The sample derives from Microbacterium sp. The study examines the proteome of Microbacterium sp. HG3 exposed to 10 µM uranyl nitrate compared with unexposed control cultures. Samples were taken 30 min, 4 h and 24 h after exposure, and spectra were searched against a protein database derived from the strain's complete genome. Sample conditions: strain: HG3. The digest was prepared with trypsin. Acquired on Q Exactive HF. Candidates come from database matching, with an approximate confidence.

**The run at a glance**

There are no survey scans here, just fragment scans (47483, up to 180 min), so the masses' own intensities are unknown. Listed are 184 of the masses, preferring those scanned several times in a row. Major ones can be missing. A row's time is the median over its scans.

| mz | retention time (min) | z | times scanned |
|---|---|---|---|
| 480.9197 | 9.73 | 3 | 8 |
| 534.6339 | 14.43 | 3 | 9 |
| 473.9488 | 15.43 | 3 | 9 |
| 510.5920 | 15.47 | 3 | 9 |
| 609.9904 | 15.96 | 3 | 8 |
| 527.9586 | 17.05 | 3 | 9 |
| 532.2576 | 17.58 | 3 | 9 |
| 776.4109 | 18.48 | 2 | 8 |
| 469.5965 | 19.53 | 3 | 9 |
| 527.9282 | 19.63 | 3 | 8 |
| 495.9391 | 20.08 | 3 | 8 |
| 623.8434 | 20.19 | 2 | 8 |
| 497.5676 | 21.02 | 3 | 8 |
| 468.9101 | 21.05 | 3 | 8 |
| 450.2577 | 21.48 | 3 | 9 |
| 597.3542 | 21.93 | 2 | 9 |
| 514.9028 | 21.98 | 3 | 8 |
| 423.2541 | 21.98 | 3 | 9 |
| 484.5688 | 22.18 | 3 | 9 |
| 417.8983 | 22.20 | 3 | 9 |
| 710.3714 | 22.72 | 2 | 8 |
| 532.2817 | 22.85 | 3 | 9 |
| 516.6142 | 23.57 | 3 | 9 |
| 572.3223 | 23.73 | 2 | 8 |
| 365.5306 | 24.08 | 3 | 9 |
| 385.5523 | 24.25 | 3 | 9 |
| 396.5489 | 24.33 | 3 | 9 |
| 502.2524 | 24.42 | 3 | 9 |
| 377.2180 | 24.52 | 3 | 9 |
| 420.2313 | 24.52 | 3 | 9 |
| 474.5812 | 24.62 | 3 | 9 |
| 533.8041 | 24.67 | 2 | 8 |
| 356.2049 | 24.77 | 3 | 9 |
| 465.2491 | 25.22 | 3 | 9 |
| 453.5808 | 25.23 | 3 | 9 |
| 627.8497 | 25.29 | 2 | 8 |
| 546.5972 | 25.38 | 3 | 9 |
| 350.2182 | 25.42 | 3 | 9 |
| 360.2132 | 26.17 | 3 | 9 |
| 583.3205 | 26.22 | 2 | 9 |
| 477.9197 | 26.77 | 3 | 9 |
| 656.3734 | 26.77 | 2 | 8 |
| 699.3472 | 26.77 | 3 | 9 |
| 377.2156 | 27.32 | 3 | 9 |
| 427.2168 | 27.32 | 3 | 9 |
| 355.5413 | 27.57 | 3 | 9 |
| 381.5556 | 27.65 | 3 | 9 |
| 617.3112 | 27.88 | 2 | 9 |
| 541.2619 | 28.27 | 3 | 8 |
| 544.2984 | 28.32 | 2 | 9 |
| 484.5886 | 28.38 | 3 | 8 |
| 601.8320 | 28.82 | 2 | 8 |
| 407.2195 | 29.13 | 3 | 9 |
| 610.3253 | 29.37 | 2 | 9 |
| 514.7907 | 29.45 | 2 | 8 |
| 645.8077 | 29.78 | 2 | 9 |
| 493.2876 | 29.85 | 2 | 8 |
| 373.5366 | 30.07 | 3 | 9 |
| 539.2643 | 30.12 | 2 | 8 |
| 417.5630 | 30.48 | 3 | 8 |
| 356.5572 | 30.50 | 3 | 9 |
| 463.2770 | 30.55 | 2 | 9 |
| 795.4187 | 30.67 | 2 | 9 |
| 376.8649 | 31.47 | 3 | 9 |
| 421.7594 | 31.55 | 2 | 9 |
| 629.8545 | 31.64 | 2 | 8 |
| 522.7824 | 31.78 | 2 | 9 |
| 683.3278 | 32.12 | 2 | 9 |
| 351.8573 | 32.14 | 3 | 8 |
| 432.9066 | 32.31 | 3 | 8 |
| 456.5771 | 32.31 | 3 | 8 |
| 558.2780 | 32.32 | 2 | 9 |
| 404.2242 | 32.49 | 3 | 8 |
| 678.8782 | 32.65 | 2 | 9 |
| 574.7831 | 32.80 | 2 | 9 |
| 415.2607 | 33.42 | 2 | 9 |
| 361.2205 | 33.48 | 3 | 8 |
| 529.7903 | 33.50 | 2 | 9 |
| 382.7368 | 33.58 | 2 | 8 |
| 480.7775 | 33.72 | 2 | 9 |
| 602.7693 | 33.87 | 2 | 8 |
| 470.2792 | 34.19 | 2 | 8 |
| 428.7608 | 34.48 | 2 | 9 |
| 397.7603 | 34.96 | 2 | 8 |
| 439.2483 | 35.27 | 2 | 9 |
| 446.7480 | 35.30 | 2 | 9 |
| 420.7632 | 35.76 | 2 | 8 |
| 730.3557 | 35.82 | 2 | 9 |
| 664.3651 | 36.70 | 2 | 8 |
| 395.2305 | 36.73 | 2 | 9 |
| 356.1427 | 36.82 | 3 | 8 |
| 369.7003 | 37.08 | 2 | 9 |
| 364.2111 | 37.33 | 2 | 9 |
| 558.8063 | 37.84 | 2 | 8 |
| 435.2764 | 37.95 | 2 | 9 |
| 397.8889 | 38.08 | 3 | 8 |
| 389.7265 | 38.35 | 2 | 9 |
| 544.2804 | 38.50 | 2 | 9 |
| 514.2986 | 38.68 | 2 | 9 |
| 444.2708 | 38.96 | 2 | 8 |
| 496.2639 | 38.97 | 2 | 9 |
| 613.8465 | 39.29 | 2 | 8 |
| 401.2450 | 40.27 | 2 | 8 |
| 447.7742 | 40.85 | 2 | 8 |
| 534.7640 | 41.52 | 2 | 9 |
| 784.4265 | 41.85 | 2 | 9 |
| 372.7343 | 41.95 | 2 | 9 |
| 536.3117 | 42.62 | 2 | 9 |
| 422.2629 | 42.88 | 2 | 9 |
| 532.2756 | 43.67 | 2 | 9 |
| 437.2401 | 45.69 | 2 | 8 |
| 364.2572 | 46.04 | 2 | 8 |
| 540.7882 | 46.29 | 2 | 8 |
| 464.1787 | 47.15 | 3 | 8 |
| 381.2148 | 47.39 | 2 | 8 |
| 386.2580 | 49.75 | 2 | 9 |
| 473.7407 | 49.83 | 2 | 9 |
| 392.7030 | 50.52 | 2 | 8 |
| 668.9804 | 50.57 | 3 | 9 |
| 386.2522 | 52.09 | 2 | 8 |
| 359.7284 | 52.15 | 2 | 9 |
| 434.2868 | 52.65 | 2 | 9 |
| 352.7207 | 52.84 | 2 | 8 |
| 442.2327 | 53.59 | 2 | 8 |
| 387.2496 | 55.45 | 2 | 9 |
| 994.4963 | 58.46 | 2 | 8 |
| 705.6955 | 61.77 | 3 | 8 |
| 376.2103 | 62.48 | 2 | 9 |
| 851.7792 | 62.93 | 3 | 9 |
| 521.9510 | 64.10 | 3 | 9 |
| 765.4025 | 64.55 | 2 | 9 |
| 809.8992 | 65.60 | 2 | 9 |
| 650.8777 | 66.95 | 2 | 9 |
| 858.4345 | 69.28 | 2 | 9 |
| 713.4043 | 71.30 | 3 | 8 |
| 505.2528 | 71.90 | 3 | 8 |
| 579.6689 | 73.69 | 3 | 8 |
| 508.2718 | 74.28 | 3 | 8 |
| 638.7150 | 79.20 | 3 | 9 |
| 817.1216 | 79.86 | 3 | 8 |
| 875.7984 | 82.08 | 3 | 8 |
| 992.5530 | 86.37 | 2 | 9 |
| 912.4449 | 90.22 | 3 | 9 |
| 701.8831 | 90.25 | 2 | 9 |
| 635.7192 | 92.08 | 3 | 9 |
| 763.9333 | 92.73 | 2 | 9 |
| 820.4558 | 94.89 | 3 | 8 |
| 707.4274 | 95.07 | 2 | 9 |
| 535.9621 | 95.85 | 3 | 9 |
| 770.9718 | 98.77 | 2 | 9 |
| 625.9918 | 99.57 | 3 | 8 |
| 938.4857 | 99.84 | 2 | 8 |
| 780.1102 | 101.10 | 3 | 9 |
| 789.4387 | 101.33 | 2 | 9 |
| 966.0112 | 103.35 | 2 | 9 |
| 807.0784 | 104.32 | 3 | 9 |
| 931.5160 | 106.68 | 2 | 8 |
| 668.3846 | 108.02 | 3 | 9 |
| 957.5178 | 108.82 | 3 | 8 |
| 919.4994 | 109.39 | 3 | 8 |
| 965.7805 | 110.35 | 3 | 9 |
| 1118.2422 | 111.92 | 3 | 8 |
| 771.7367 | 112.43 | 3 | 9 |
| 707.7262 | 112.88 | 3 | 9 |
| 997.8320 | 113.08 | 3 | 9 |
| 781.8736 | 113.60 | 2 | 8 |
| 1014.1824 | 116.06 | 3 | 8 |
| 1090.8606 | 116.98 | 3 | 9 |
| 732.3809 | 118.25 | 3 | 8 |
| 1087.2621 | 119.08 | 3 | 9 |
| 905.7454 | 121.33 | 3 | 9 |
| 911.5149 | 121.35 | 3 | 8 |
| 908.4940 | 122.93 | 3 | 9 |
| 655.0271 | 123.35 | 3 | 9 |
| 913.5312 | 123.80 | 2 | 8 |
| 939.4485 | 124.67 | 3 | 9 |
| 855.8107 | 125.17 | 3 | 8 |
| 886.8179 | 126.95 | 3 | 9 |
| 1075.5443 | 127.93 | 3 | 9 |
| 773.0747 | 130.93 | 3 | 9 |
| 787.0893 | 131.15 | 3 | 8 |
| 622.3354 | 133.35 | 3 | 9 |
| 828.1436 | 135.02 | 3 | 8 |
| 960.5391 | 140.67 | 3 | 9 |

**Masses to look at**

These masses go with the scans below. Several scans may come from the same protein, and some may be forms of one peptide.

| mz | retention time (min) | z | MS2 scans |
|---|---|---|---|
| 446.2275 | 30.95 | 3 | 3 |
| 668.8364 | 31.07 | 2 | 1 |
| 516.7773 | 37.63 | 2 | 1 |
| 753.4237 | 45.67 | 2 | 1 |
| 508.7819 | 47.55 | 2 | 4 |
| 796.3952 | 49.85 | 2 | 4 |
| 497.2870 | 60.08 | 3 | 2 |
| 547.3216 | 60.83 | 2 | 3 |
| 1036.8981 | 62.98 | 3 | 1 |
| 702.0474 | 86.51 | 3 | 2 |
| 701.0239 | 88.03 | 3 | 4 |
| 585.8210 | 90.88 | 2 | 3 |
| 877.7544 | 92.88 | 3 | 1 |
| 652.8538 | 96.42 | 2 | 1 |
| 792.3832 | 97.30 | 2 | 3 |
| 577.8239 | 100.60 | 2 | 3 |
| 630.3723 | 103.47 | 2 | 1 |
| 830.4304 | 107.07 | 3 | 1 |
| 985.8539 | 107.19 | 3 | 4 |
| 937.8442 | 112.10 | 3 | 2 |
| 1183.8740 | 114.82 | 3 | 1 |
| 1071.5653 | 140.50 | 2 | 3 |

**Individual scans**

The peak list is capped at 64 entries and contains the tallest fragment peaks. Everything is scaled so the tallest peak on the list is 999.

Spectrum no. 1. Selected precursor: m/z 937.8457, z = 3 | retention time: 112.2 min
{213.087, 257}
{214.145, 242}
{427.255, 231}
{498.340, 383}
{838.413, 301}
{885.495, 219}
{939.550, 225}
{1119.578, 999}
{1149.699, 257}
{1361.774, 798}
Fragment matches: {"y12": 1361.774, "y4": 498.340, "internal-PD": 213.087, "y10": 1149.699, "b4": 427.255}
Rank 1: VVEVIANGPDVEEVPDPLEAQIPLIR
Assignment confidence: 0.60

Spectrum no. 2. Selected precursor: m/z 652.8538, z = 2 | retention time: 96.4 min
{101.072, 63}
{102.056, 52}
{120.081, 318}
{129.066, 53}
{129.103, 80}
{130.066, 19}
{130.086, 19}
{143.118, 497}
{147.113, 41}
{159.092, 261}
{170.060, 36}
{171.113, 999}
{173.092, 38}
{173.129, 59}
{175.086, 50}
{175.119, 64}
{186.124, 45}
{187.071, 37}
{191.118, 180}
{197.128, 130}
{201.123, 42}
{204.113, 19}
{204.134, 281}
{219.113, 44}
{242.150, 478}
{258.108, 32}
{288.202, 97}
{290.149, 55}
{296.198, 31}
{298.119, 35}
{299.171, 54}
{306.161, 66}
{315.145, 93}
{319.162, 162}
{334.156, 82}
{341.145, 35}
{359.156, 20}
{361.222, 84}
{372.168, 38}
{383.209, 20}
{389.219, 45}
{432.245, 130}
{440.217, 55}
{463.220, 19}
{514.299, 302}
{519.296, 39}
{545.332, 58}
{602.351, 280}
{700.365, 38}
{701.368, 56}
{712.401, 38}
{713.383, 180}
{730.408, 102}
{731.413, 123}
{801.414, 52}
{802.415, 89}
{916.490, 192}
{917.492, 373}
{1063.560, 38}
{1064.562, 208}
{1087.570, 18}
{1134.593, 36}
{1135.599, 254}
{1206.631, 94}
Fragment matches: {"b2": 171.113, "a2": 143.118, "b3": 242.150, "Imm-F": 120.081, "y2": 204.134, "y6": 602.351, "Imm-W": 159.092, "y8": 916.490, "internal-AF-CO": 191.118, "y7-NH3": 713.383, "y3": 319.162, "y4": 432.245, "y7": 730.408, "internal-WQ": 315.145, "a4": 361.222, "internal-FW": 334.156, "y1-H2O": 129.103, "internal-FW-CO": 306.161, "Imm-Q": 101.072, "y5": 545.332, "internal-AAF": 290.149, "internal-QGL": 299.171, "y2-H2O": 186.124, "b4": 389.219, "internal-AF": 219.113, "y1": 147.113, "y9": 1063.560, "internal-WQG": 372.168, "y7-H2O": 712.401, "y10": 1134.593, "y1-NH3": 130.086}
Rank 1: VAAFWQGLLDGK
Assignment confidence: 0.99
Source protein: Extracellular solute-binding protein (PWF71_02390, A0AAJ5VC53, Microbacterium maritypicum)

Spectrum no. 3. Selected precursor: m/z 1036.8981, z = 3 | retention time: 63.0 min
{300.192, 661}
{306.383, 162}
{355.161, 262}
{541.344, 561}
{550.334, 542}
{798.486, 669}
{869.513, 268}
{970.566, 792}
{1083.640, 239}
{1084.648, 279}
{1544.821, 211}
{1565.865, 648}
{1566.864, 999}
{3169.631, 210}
Fragment matches: {"y15 isotope": 1566.864, "y10": 970.566, "y8": 798.486, "b3": 300.192, "y15": 1565.865, "y5": 541.344, "b5": 550.334, "y11 isotope": 1084.648, "y9": 869.513, "internal-PEQ": 355.161, "y11": 1083.640}
Rank 1: SLVIHPGSTTHAQLTPEQQLTAGVTPGLVR
Assignment confidence: 0.90

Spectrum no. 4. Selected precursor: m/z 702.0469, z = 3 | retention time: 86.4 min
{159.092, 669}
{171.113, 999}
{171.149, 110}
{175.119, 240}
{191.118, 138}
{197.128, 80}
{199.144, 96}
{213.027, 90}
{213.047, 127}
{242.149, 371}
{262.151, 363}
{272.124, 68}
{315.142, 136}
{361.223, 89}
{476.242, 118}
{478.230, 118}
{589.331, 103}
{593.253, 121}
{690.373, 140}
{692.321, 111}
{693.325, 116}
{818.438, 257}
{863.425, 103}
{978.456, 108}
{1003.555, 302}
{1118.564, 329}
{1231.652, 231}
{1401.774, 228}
Against scan 2, this peptide measures about 799.43 Da heavier. Shared peaks include that scan's b2 and b3. Moved by the same mass: scan 2's y2 to 1003.555 (y9 here), y3 to 1118.564 (y10 here), y4 to 1231.652 (y11 here), y6 to 1401.774 (y13 here).
Fragment matches: {"b2": 171.113, "Imm-W": 159.092, "b3": 242.149, "y10": 1118.564, "y9": 1003.555, "y7": 818.438, "y1": 175.119, "y11": 1231.652, "y13": 1401.774, "y6": 690.373, "y4": 476.242, "y5": 589.331}
Rank 1: VAAFWQGLLDGKQTLATER
Assignment confidence: 0.99
Source protein: Extracellular solute-binding protein (PWF71_02390, A0AAJ5VC53, Microbacterium maritypicum)

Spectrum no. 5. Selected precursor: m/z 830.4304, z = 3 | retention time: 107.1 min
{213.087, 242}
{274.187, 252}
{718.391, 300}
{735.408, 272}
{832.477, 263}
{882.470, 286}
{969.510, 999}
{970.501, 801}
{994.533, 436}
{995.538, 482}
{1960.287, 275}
Fragment matches: {"y8": 969.510, "b9 isotope": 995.538, "b9": 994.533, "b7": 718.391, "y7": 882.470, "y6": 735.408, "internal-PD": 213.087}
Rank 1: KSVGQAFLYPDNSLSFVDNFLK
Assignment confidence: 0.60
Source protein: Citrate synthase (PWF71_11025, A0AAJ5V9N1, Microbacterium maritypicum), if the peptide is right

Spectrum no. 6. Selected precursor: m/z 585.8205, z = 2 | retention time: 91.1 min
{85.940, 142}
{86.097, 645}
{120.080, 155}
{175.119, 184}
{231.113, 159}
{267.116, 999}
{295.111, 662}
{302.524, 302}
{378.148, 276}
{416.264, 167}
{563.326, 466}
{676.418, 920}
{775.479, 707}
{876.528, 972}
Fragment matches: {"a2": 267.116, "y8": 876.528, "y6": 676.418, "y7": 775.479, "b2": 295.111, "Imm-L/I": 86.097, "y5": 563.326, "b3-H2O": 378.148, "y1": 175.119, "y4": 416.264, "b2-CH4SO": 231.113, "Imm-F": 120.080}
Rank 1: M(+15.99)FTVLFAIGR
Assignment confidence: 0.99
Source protein: Citrate synthase (PWF71_11025, A0AAJ5V9N1, Microbacterium maritypicum)

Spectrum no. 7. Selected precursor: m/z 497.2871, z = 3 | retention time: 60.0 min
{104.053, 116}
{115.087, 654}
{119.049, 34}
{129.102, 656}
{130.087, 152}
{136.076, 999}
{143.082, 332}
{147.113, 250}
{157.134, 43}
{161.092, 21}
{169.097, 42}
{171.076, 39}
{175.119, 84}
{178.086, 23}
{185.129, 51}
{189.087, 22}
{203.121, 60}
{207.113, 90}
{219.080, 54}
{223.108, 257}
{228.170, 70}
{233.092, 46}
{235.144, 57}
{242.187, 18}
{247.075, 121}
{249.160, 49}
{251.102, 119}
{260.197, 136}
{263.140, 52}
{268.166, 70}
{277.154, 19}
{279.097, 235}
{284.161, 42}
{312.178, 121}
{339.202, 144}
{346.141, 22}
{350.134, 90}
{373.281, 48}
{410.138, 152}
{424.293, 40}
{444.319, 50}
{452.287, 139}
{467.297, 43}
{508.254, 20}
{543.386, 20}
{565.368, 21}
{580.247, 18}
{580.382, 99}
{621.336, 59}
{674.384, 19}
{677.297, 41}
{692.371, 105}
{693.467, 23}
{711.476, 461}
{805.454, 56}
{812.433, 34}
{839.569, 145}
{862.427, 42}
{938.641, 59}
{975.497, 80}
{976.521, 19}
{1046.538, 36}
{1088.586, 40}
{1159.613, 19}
Fragment matches: {"Imm-Y": 136.076, "y1-H2O": 129.102, "a2": 115.087, "y7": 711.476, "b2": 143.082, "y1": 147.113, "internal-YD": 279.097, "internal-YDM": 410.138, "y1-NH3": 130.087, "y8": 839.569, "internal-PAVA": 339.202, "internal-PAVAI": 452.287, "y2": 260.197, "internal-DM": 247.075, "internal-YD-CO": 251.102, "Imm-M": 104.053, "internal-AYD": 350.134, "internal-PAV": 268.166, "internal-VK": 228.170, "y9": 938.641, "internal-DM-CO": 219.080, "internal-AI": 185.129, "y4": 444.319, "y3": 373.281, "internal-AI-CO": 157.134, "internal-PA": 169.097, "b10": 1046.538, "internal-DMV": 346.141, "internal-PAVAII": 565.368, "y5": 543.386, "y12 2+": 674.384, "y2-H2O": 242.187}
Rank 1: AAYDMVKPAVAIIK
Assignment confidence: 0.95

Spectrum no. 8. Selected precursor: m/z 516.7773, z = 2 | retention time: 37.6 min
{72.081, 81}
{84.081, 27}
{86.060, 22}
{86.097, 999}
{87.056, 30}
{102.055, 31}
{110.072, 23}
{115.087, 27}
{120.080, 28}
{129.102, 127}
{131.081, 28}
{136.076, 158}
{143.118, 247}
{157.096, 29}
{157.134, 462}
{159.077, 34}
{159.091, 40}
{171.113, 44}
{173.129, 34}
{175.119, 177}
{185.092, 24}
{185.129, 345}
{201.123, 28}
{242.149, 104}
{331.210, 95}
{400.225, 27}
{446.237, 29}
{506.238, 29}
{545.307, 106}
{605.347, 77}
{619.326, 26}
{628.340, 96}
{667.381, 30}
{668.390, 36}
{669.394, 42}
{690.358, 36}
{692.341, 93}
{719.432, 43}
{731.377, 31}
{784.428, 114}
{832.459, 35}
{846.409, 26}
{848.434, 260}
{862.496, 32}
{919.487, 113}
Fragment matches: {"Imm-L/I": 86.097, "a2": 157.134, "b2": 185.129, "y8": 848.434, "internal-LG-CO": 143.118, "y1": 175.119, "internal-GV-CO": 129.102, "y8-CH4SO": 784.428, "y5": 545.307, "b3": 242.149, "y6-CH4SO": 628.340, "y3": 331.210, "y6": 692.341, "Imm-V": 72.081, "internal-LG": 171.113, "internal-GV": 157.096, "y4": 446.237}
Rank 1: ALGVM(+15.99)VDGVR
Assignment confidence: 0.99

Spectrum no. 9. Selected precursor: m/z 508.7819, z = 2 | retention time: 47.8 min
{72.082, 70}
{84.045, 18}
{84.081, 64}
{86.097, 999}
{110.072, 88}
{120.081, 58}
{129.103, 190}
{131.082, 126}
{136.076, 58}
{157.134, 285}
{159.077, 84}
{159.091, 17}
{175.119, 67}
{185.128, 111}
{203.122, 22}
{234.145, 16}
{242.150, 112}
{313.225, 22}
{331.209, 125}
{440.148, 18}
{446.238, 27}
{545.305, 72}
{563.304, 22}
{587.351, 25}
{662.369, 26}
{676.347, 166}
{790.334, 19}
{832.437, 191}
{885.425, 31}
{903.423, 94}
Compared with scan 8, this peptide measures about 15.99 Da lighter. Shared peaks include that scan's b2, b3, y1, y3, y4 and y5. Shifted by that mass: that scan's y6 to 676.347, y8 to 832.437.
Fragment matches: {"Imm-L/I": 86.097, "a2": 157.134, "y8": 832.437, "y6": 676.347, "y3": 331.209, "b3": 242.150, "b2": 185.128, "y5": 545.305, "Imm-V": 72.082, "y1": 175.119, "y4": 446.238}
Rank 1: ALGVMVDGVR
Assignment confidence: 0.99

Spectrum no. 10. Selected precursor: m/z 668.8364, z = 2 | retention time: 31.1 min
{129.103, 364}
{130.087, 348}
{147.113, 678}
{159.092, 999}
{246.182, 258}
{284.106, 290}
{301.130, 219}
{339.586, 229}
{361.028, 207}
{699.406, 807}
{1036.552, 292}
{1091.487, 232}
Fragment matches: {"Imm-W": 159.092, "y6": 699.406, "y1": 147.113, "y1-H2O": 129.103, "y1-NH3": 130.087, "y9": 1036.552, "b2-NH3": 284.106, "y2": 246.182, "b9": 1091.487, "b2": 301.130}
Rank 1: WNAEHPDIQVK
Assignment confidence: 0.90
Source protein: Extracellular solute-binding protein (PWF71_02390, A0AAJ5VC53, Microbacterium maritypicum)

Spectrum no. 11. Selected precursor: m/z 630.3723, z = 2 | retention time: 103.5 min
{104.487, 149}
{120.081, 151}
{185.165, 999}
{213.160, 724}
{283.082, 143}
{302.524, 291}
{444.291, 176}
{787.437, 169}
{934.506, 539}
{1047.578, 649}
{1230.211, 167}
Fragment matches: {"a2": 185.165, "b2": 213.160, "y9": 1047.578, "y8": 934.506, "y4": 444.291, "y7": 787.437, "Imm-F": 120.081}
Rank 1: IVLFDLDGVIR
Assignment confidence: 0.90

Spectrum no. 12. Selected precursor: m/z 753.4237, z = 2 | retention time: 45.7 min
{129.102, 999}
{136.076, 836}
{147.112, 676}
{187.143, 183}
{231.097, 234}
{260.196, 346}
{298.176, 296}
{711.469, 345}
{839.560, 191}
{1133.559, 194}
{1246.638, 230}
Compared with scan 7, the neutral mass is about 15.99 Da heavier. Recurring here: scan 7's y1, y2, y7 and y8.
Fragment matches: {"y1-H2O": 129.102, "Imm-Y": 136.076, "y1": 147.112, "y2": 260.196, "y7": 711.469, "b12": 1246.638, "b11": 1133.559, "y8": 839.560}
Rank 1: AAYDM(+15.99)VKPAVAIIK
Assignment confidence: 0.90

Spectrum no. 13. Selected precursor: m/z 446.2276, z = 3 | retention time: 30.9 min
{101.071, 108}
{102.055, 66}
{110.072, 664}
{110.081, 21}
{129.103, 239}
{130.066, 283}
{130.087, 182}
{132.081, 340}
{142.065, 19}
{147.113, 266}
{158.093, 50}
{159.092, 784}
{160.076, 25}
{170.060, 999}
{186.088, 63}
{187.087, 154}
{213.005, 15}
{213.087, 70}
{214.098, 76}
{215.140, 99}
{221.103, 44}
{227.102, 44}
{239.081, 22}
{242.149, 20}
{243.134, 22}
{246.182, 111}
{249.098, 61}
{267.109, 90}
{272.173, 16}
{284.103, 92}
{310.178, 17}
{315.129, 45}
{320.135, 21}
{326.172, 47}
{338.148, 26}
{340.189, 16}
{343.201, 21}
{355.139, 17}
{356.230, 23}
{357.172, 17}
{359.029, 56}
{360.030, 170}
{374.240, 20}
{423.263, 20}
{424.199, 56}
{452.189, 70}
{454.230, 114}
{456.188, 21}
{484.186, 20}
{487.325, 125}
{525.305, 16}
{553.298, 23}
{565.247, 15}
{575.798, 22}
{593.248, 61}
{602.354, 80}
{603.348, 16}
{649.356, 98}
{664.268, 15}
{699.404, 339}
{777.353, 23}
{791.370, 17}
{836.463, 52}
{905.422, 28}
The same neutral mass as scan 10, in a different charge state and at about the same time. Recurring here: scan 10's y1, y2 and y6.
Fragment matches: {"Imm-W": 159.092, "Imm-H": 110.072, "y6": 699.404, "y1": 147.113, "y1-H2O": 129.103, "y1-NH3": 130.087, "y4": 487.325, "internal-PDIQ": 454.230, "y2": 246.182, "Imm-Q": 101.071, "b2-NH3": 284.103, "internal-EH": 267.109, "y5": 602.354, "internal-NAEH": 452.189, "internal-PD": 213.087, "Imm-E": 102.055, "internal-NA": 186.088, "internal-EH-H2O": 249.098, "y7": 836.463, "internal-NA-CO": 158.093, "internal-PDI": 326.172, "internal-NAE": 315.129, "internal-AEH": 338.148, "y3-H2O": 356.230, "internal-PDIQV": 553.298, "y10 2+": 575.798, "internal-AEH-H2O": 320.135, "internal-IQ": 242.149, "b4-NH3": 484.186, "y3": 374.240, "b3-NH3": 355.139}
Rank 1: WNAEHPDIQVK
Assignment confidence: 0.99
Source protein: Extracellular solute-binding protein (PWF71_02390, A0AAJ5VC53, Microbacterium maritypicum)

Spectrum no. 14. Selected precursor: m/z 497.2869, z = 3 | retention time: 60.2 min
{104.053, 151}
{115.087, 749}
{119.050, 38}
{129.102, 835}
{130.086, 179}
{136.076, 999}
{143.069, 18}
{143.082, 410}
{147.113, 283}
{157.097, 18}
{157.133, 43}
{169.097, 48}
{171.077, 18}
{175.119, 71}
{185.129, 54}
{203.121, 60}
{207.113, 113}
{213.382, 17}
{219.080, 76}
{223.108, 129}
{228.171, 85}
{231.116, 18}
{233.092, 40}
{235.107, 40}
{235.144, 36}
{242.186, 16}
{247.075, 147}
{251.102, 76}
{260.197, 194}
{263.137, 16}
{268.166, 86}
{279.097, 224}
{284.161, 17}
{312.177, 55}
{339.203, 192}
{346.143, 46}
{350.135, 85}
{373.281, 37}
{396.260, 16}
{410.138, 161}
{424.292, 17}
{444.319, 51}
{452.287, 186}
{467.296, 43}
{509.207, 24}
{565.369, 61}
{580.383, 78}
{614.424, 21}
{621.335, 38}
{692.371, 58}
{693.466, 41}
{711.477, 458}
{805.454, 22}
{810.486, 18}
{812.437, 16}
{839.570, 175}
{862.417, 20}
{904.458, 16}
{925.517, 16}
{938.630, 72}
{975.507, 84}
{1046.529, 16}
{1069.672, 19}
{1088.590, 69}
Same precursor as scan 7 and at about the same time. Recurring here: that scan's b2, b10, y1, y2, y3, y4, y7 and y8.
Fragment matches: {"Imm-Y": 136.076, "y1-H2O": 129.102, "a2": 115.087, "y7": 711.477, "b2": 143.082, "y1": 147.113, "internal-YD": 279.097, "y2": 260.197, "internal-PAVA": 339.203, "internal-PAVAI": 452.287, "y1-NH3": 130.086, "y8": 839.570, "internal-YDM": 410.138, "Imm-M": 104.053, "internal-DM": 247.075, "internal-AY-CO": 207.113, "internal-PAV": 268.166, "internal-VK": 228.171, "internal-AYD": 350.135, "internal-DM-CO": 219.080, "internal-YD-CO": 251.102, "internal-PAVAII": 565.369, "internal-MV-CO": 203.121, "internal-AI": 185.129, "y4": 444.319, "internal-PA": 169.097, "internal-DMV": 346.143, "internal-AI-CO": 157.133, "internal-AY": 235.107, "y3": 373.281, "internal-YDMV": 509.207, "y6": 614.424, "y10": 1069.672, "internal-MV": 231.116, "b10": 1046.529, "y2-H2O": 242.186, "internal-VKPA": 396.260}
Rank 1: AAYDMVKPAVAIIK
Assignment confidence: 0.98

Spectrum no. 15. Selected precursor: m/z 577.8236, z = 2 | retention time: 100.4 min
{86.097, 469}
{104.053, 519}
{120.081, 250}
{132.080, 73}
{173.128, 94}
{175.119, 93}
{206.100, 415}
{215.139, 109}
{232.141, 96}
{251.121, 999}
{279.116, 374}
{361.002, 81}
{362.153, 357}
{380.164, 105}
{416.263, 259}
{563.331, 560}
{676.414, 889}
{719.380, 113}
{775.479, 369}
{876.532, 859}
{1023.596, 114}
Compared with scan 6, the neutral mass is about 15.99 Da lighter. Recurring here: scan 6's y1, y4, y5, y6, y7 and y8. Moved by the same mass: that scan's b2 to 279.116.
Fragment matches: {"a2": 251.121, "y6": 676.414, "y8": 876.532, "y5": 563.331, "Imm-M": 104.053, "Imm-L/I": 86.097, "b2": 279.116, "y7": 775.479, "b3-H2O": 362.153, "y4": 416.263, "Imm-F": 120.081, "y9": 1023.596, "b3": 380.164, "y2": 232.141, "y1": 175.119}
Rank 1: MFTVLFAIGR
Assignment confidence: 0.99
Source protein: Citrate synthase (PWF71_11025, A0AAJ5V9N1, Microbacterium maritypicum)

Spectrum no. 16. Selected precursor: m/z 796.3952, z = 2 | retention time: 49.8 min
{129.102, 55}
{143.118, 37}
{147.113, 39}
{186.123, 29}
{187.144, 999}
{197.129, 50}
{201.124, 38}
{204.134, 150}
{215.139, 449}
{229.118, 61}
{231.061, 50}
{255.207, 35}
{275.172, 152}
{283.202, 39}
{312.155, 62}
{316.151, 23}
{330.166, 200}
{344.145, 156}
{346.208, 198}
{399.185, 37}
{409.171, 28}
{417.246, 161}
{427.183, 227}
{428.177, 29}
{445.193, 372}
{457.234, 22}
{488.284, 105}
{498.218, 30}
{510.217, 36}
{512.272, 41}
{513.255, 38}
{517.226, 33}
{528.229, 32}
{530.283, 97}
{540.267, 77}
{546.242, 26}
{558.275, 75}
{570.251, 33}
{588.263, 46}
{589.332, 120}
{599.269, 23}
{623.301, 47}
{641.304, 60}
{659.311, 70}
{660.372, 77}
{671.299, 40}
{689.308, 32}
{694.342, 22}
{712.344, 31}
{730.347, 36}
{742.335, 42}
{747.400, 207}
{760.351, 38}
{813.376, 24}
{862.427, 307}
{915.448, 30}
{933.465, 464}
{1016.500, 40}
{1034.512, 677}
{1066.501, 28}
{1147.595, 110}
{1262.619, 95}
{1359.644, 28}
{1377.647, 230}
Fragment matches: {"a2": 187.144, "y12": 1034.512, "y11": 933.465, "b2": 215.139, "b4": 445.193, "y10": 862.427, "y15": 1377.647, "b4-H2O": 427.183, "y9": 747.400, "b3": 330.166, "y4": 346.208, "y5": 417.246, "internal-LDD": 344.145, "y3": 275.172, "y2": 204.134, "y7": 589.332, "y13": 1147.595, "y6": 488.284, "a5": 530.283, "y14": 1262.619, "b5-H2O": 540.267, "y8": 660.372, "b5": 558.275, "b3-H2O": 312.155, "internal-LD": 229.118, "y1-H2O": 129.102, "b2-H2O": 197.129, "internal-DD": 231.061, "y14-NH3 2+": 623.301, "y12-H2O": 1016.500, "y1": 147.113, "internal-LD-CO": 201.124, "y11-H2O": 915.448, "y2-H2O": 186.123, "y15-H2O": 1359.644}
Rank 1: TLDDLTADSATAAAAGK
Assignment confidence: 0.99
Source protein: Extracellular solute-binding protein (PWF71_02390, A0AAJ5VC53, Microbacterium maritypicum)

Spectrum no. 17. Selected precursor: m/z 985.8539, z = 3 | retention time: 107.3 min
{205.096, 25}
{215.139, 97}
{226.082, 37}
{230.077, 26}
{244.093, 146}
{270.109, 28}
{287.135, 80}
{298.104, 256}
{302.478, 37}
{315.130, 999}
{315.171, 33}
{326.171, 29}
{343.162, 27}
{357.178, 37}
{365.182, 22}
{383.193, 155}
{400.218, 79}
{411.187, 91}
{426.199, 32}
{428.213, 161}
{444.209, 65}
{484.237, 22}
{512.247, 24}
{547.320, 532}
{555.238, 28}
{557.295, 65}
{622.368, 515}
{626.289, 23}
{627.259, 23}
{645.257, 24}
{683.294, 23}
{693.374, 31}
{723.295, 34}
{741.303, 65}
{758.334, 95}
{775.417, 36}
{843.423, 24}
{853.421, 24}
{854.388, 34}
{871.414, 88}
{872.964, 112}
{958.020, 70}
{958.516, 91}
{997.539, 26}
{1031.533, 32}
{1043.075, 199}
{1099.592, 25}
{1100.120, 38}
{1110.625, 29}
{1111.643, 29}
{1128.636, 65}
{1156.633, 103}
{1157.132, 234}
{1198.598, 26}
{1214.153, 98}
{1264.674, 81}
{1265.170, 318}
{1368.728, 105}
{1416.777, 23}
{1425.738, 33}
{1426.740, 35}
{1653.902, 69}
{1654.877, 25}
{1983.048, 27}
Fragment matches: {"b3": 315.130, "y5": 547.320, "b3-NH3": 298.104, "y22 2+ isotope": 1157.132, "y19 2+": 1043.075, "b4": 428.213, "internal-NE": 244.093, "y15 2+": 872.964, "y12-NH3": 1368.728, "y22 2+": 1156.633, "y23 2+": 1214.153, "internal-IT": 215.139, "b8": 758.334, "b4-NH3": 411.187, "y17 2+ isotope": 958.516, "b9": 871.414, "y24 2+": 1264.674, "a3": 287.135, "a4": 400.218, "y17 2+": 958.020, "b8-NH3": 741.303, "internal-NEI": 357.178, "internal-NE-H2O": 226.082, "b9-NH3": 854.388, "y12 2+": 693.374, "internal-DGGL": 343.162, "internal-DGG": 230.077, "a9": 843.423, "b6-NH3": 627.259, "b7-H2O": 683.294}
Rank 1: ANEITDGGLLGGLPVYPVREELDSALTR
Assignment confidence: 0.90

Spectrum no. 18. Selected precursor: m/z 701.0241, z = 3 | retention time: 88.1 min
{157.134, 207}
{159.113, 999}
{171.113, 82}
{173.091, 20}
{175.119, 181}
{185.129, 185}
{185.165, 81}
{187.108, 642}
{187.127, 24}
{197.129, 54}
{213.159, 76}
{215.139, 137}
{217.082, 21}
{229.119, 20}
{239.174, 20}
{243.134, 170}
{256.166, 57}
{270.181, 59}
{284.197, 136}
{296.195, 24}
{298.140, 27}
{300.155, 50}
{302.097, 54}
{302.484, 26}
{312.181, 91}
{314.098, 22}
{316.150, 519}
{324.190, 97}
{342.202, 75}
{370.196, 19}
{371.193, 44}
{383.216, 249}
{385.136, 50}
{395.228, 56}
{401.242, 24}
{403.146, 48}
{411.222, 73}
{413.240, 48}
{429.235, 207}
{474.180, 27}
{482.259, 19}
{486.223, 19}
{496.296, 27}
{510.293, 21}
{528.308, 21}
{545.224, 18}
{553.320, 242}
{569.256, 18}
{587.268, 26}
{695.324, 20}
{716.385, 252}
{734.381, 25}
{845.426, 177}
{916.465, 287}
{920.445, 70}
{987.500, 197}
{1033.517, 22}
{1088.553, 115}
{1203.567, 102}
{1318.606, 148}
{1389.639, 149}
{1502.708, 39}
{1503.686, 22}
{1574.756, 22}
Fragment matches: {"a2": 159.113, "b2": 187.108, "b3": 316.150, "y8": 916.465, "y6": 716.385, "y3": 383.216, "y5": 553.320, "internal-AL-CO": 157.134, "b4": 429.235, "y9": 987.500, "internal-AL": 185.129, "y1": 175.119, "y7": 845.426, "internal-EL": 243.134, "y13": 1389.639, "y12": 1318.606, "internal-EL-CO": 215.139, "internal-LVA": 284.197, "y10": 1088.553, "y11": 1203.567, "internal-VEL-H2O": 324.190, "y2": 312.181, "internal-VA": 171.113, "internal-LV-CO": 185.165, "internal-LV": 213.159, "internal-VEL": 342.202, "b4-H2O": 411.222, "internal-ALA": 256.166, "internal-ADD": 302.097, "internal-LAD": 300.155, "internal-ADDT": 403.146, "internal-ELVA": 413.240, "internal-ALAD": 371.193, "b3-H2O": 298.140, "y4": 496.296, "a4": 401.242, "b5-H2O": 510.293, "b5": 528.308, "internal-DT": 217.082, "internal-VE": 229.119, "internal-TA": 173.091, "y13 2+": 695.324}
Rank 1: SVELVALADDTAAEYGIAHR
Assignment confidence: 0.99

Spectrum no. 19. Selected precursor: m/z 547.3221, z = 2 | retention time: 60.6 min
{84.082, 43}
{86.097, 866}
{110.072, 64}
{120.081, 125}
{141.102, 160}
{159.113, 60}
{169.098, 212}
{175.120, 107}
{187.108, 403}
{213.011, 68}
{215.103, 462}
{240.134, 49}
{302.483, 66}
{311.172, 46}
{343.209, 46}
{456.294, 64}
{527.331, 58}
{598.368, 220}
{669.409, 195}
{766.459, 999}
Fragment matches: {"y8": 766.459, "Imm-L/I": 86.097, "b2": 215.103, "a2": 187.108, "y6": 598.368, "internal-PA": 169.098, "y7": 669.409, "internal-PA-CO": 141.102, "y1": 175.120, "y4": 456.294, "y5": 527.331, "internal-PAA": 240.134, "y3": 343.209, "internal-PAAA": 311.172}
Rank 1: DVIPAAALAPR
Assignment confidence: 0.99

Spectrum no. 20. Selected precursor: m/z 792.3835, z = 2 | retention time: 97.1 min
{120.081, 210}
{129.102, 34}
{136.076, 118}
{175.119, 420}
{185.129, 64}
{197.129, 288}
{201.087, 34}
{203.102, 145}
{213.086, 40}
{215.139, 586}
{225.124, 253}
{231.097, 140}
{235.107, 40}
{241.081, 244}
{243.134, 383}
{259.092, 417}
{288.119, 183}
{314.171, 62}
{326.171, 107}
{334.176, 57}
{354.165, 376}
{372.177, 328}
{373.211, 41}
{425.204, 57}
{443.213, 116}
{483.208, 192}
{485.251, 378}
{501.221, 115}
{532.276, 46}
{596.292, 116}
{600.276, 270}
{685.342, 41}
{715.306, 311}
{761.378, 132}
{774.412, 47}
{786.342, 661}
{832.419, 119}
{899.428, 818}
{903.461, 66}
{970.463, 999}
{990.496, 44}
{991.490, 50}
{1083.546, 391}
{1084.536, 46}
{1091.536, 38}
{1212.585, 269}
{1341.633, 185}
Fragment matches: {"y8": 970.463, "y7": 899.428, "y6": 786.342, "a2": 215.139, "y1": 175.119, "internal-EE": 259.092, "y9": 1083.546, "b2": 243.134, "y3": 485.251, "b3-H2O": 354.165, "b3": 372.177, "y5": 715.306, "y4": 600.276, "y10": 1212.585, "b2-H2O": 225.124, "internal-EE-H2O": 241.081, "Imm-F": 120.081, "b4-H2O": 483.208, "y11": 1341.633, "internal-EE-CO": 231.097, "Imm-Y": 136.076, "internal-EELA": 443.213, "b5-H2O": 596.292, "b4": 501.221, "internal-LA": 185.129, "internal-ELA": 314.171, "b6": 685.342}
Rank 1: ELEELALADDYFR
Assignment confidence: 0.99
Source protein: Citrate synthase (PWF71_11025, A0AAJ5V9N1, Microbacterium maritypicum)

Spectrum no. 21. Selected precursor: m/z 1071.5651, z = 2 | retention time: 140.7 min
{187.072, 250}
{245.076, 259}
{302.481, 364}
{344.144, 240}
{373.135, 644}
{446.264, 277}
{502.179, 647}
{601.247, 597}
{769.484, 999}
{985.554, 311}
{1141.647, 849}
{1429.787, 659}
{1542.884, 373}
Fragment matches: {"y7": 769.484, "y11": 1141.647, "b5": 502.179, "b4": 373.135, "b6": 601.247, "y9": 985.554, "y4": 446.264, "internal-DE": 245.076, "b2": 187.072, "internal-DEV": 344.144}
Rank 1: DAADEVLSSLGVTDPLLDLAK
Assignment confidence: 0.90
Source protein: Citrate synthase (PWF71_11025, A0AAJ5V9N1, Microbacterium maritypicum)

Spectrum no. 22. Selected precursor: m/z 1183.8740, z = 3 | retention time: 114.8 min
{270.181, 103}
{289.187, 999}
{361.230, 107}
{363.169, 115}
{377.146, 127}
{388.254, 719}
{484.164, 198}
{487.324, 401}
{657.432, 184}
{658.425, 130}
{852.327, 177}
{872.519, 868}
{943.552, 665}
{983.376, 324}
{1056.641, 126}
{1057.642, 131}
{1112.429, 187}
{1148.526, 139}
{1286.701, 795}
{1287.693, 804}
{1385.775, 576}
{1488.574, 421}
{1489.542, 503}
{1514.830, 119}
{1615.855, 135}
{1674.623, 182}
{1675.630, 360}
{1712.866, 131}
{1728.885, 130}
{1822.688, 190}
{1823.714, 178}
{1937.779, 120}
Fragment matches: {"y3": 289.187, "y9": 872.519, "y13": 1286.701, "y4": 388.254, "y10": 943.552, "y14": 1385.775, "b13": 1488.574, "y5": 487.324, "b14 isotope": 1675.630, "b9": 983.376, "b4": 484.164, "b10": 1112.429, "y7": 657.432, "b14": 1674.623, "b8": 852.327, "y11 isotope": 1057.642, "y17": 1728.885, "internal-FND": 377.146, "y11": 1056.641, "internal-FNT": 363.169, "internal-GLV": 270.181}
Rank 1: GC(+57.02)EHPAEAMEFNDWFNTQVDDLASQGLVVAAK
Assignment confidence: 0.99
Source protein: Extracellular solute-binding protein (PWF71_02390, A0AAJ5VC53, Microbacterium maritypicum)

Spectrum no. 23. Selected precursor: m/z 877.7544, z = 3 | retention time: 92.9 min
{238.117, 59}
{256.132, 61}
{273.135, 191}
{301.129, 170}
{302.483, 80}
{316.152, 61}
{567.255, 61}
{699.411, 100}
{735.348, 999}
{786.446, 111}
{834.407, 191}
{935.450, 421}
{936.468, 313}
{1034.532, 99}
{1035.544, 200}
Fragment matches: nothing assigned
Rank 1: none found

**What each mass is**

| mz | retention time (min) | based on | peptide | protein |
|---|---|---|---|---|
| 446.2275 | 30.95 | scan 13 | WNAEHPDIQVK | Extracellular solute-binding protein (A0AAJ5VC53) |
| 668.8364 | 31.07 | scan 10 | WNAEHPDIQVK | Extracellular solute-binding protein (A0AAJ5VC53) |
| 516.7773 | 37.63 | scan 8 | ALGVM(+15.99)VDGVR | - |
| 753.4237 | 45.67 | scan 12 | AAYDM(+15.99)VKPAVAIIK | - |
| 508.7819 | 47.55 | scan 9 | ALGVMVDGVR | - |
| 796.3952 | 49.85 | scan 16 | TLDDLTADSATAAAAGK | Extracellular solute-binding protein (A0AAJ5VC53) |
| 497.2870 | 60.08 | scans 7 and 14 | AAYDMVKPAVAIIK | - |
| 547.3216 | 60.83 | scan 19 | DVIPAAALAPR | - |
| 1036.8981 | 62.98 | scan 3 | SLVIHPGSTTHAQLTPEQQLTAGVTPGLVR | - |
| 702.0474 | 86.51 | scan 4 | VAAFWQGLLDGKQTLATER | Extracellular solute-binding protein (A0AAJ5VC53) |
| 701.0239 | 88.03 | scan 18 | SVELVALADDTAAEYGIAHR | - |
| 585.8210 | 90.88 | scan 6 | M(+15.99)FTVLFAIGR | Citrate synthase (A0AAJ5V9N1) |
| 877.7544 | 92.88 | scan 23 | not assigned | - |
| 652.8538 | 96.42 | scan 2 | VAAFWQGLLDGK | Extracellular solute-binding protein (A0AAJ5VC53) |
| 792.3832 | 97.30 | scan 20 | ELEELALADDYFR | Citrate synthase (A0AAJ5V9N1) |
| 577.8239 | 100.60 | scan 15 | MFTVLFAIGR | Citrate synthase (A0AAJ5V9N1) |
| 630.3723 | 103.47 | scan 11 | IVLFDLDGVIR | - |
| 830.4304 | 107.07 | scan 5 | KSVGQAFLYPDNSLSFVDNFLK (uncertain) | Citrate synthase (A0AAJ5V9N1), if the peptide is right |
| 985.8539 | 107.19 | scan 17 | ANEITDGGLLGGLPVYPVREELDSALTR | - |
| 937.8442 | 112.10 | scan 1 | VVEVIANGPDVEEVPDPLEAQIPLIR (uncertain) | - |
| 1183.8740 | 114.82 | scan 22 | GC(+57.02)EHPAEAMEFNDWFNTQVDDLASQGLVVAAK | Extracellular solute-binding protein (A0AAJ5VC53) |
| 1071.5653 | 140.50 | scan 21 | DAADEVLSSLGVTDPLLDLAK | Citrate synthase (A0AAJ5V9N1) |

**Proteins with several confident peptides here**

- Scans 2, 4, 10, 13, 16 and 22: 5 peptides of Extracellular solute-binding protein (PWF71_02390, A0AAJ5VC53, Microbacterium maritypicum). These scans cover residues 66-76, 177-193, 238-256 and 323-354 of its 437 residues.
- Scans 6, 15, 20 and 21: 3 peptides of Citrate synthase (PWF71_11025, A0AAJ5V9N1, Microbacterium maritypicum). These scans cover residues 325-358 and 383-392 of its 429 residues. Scan 5 may belong here too.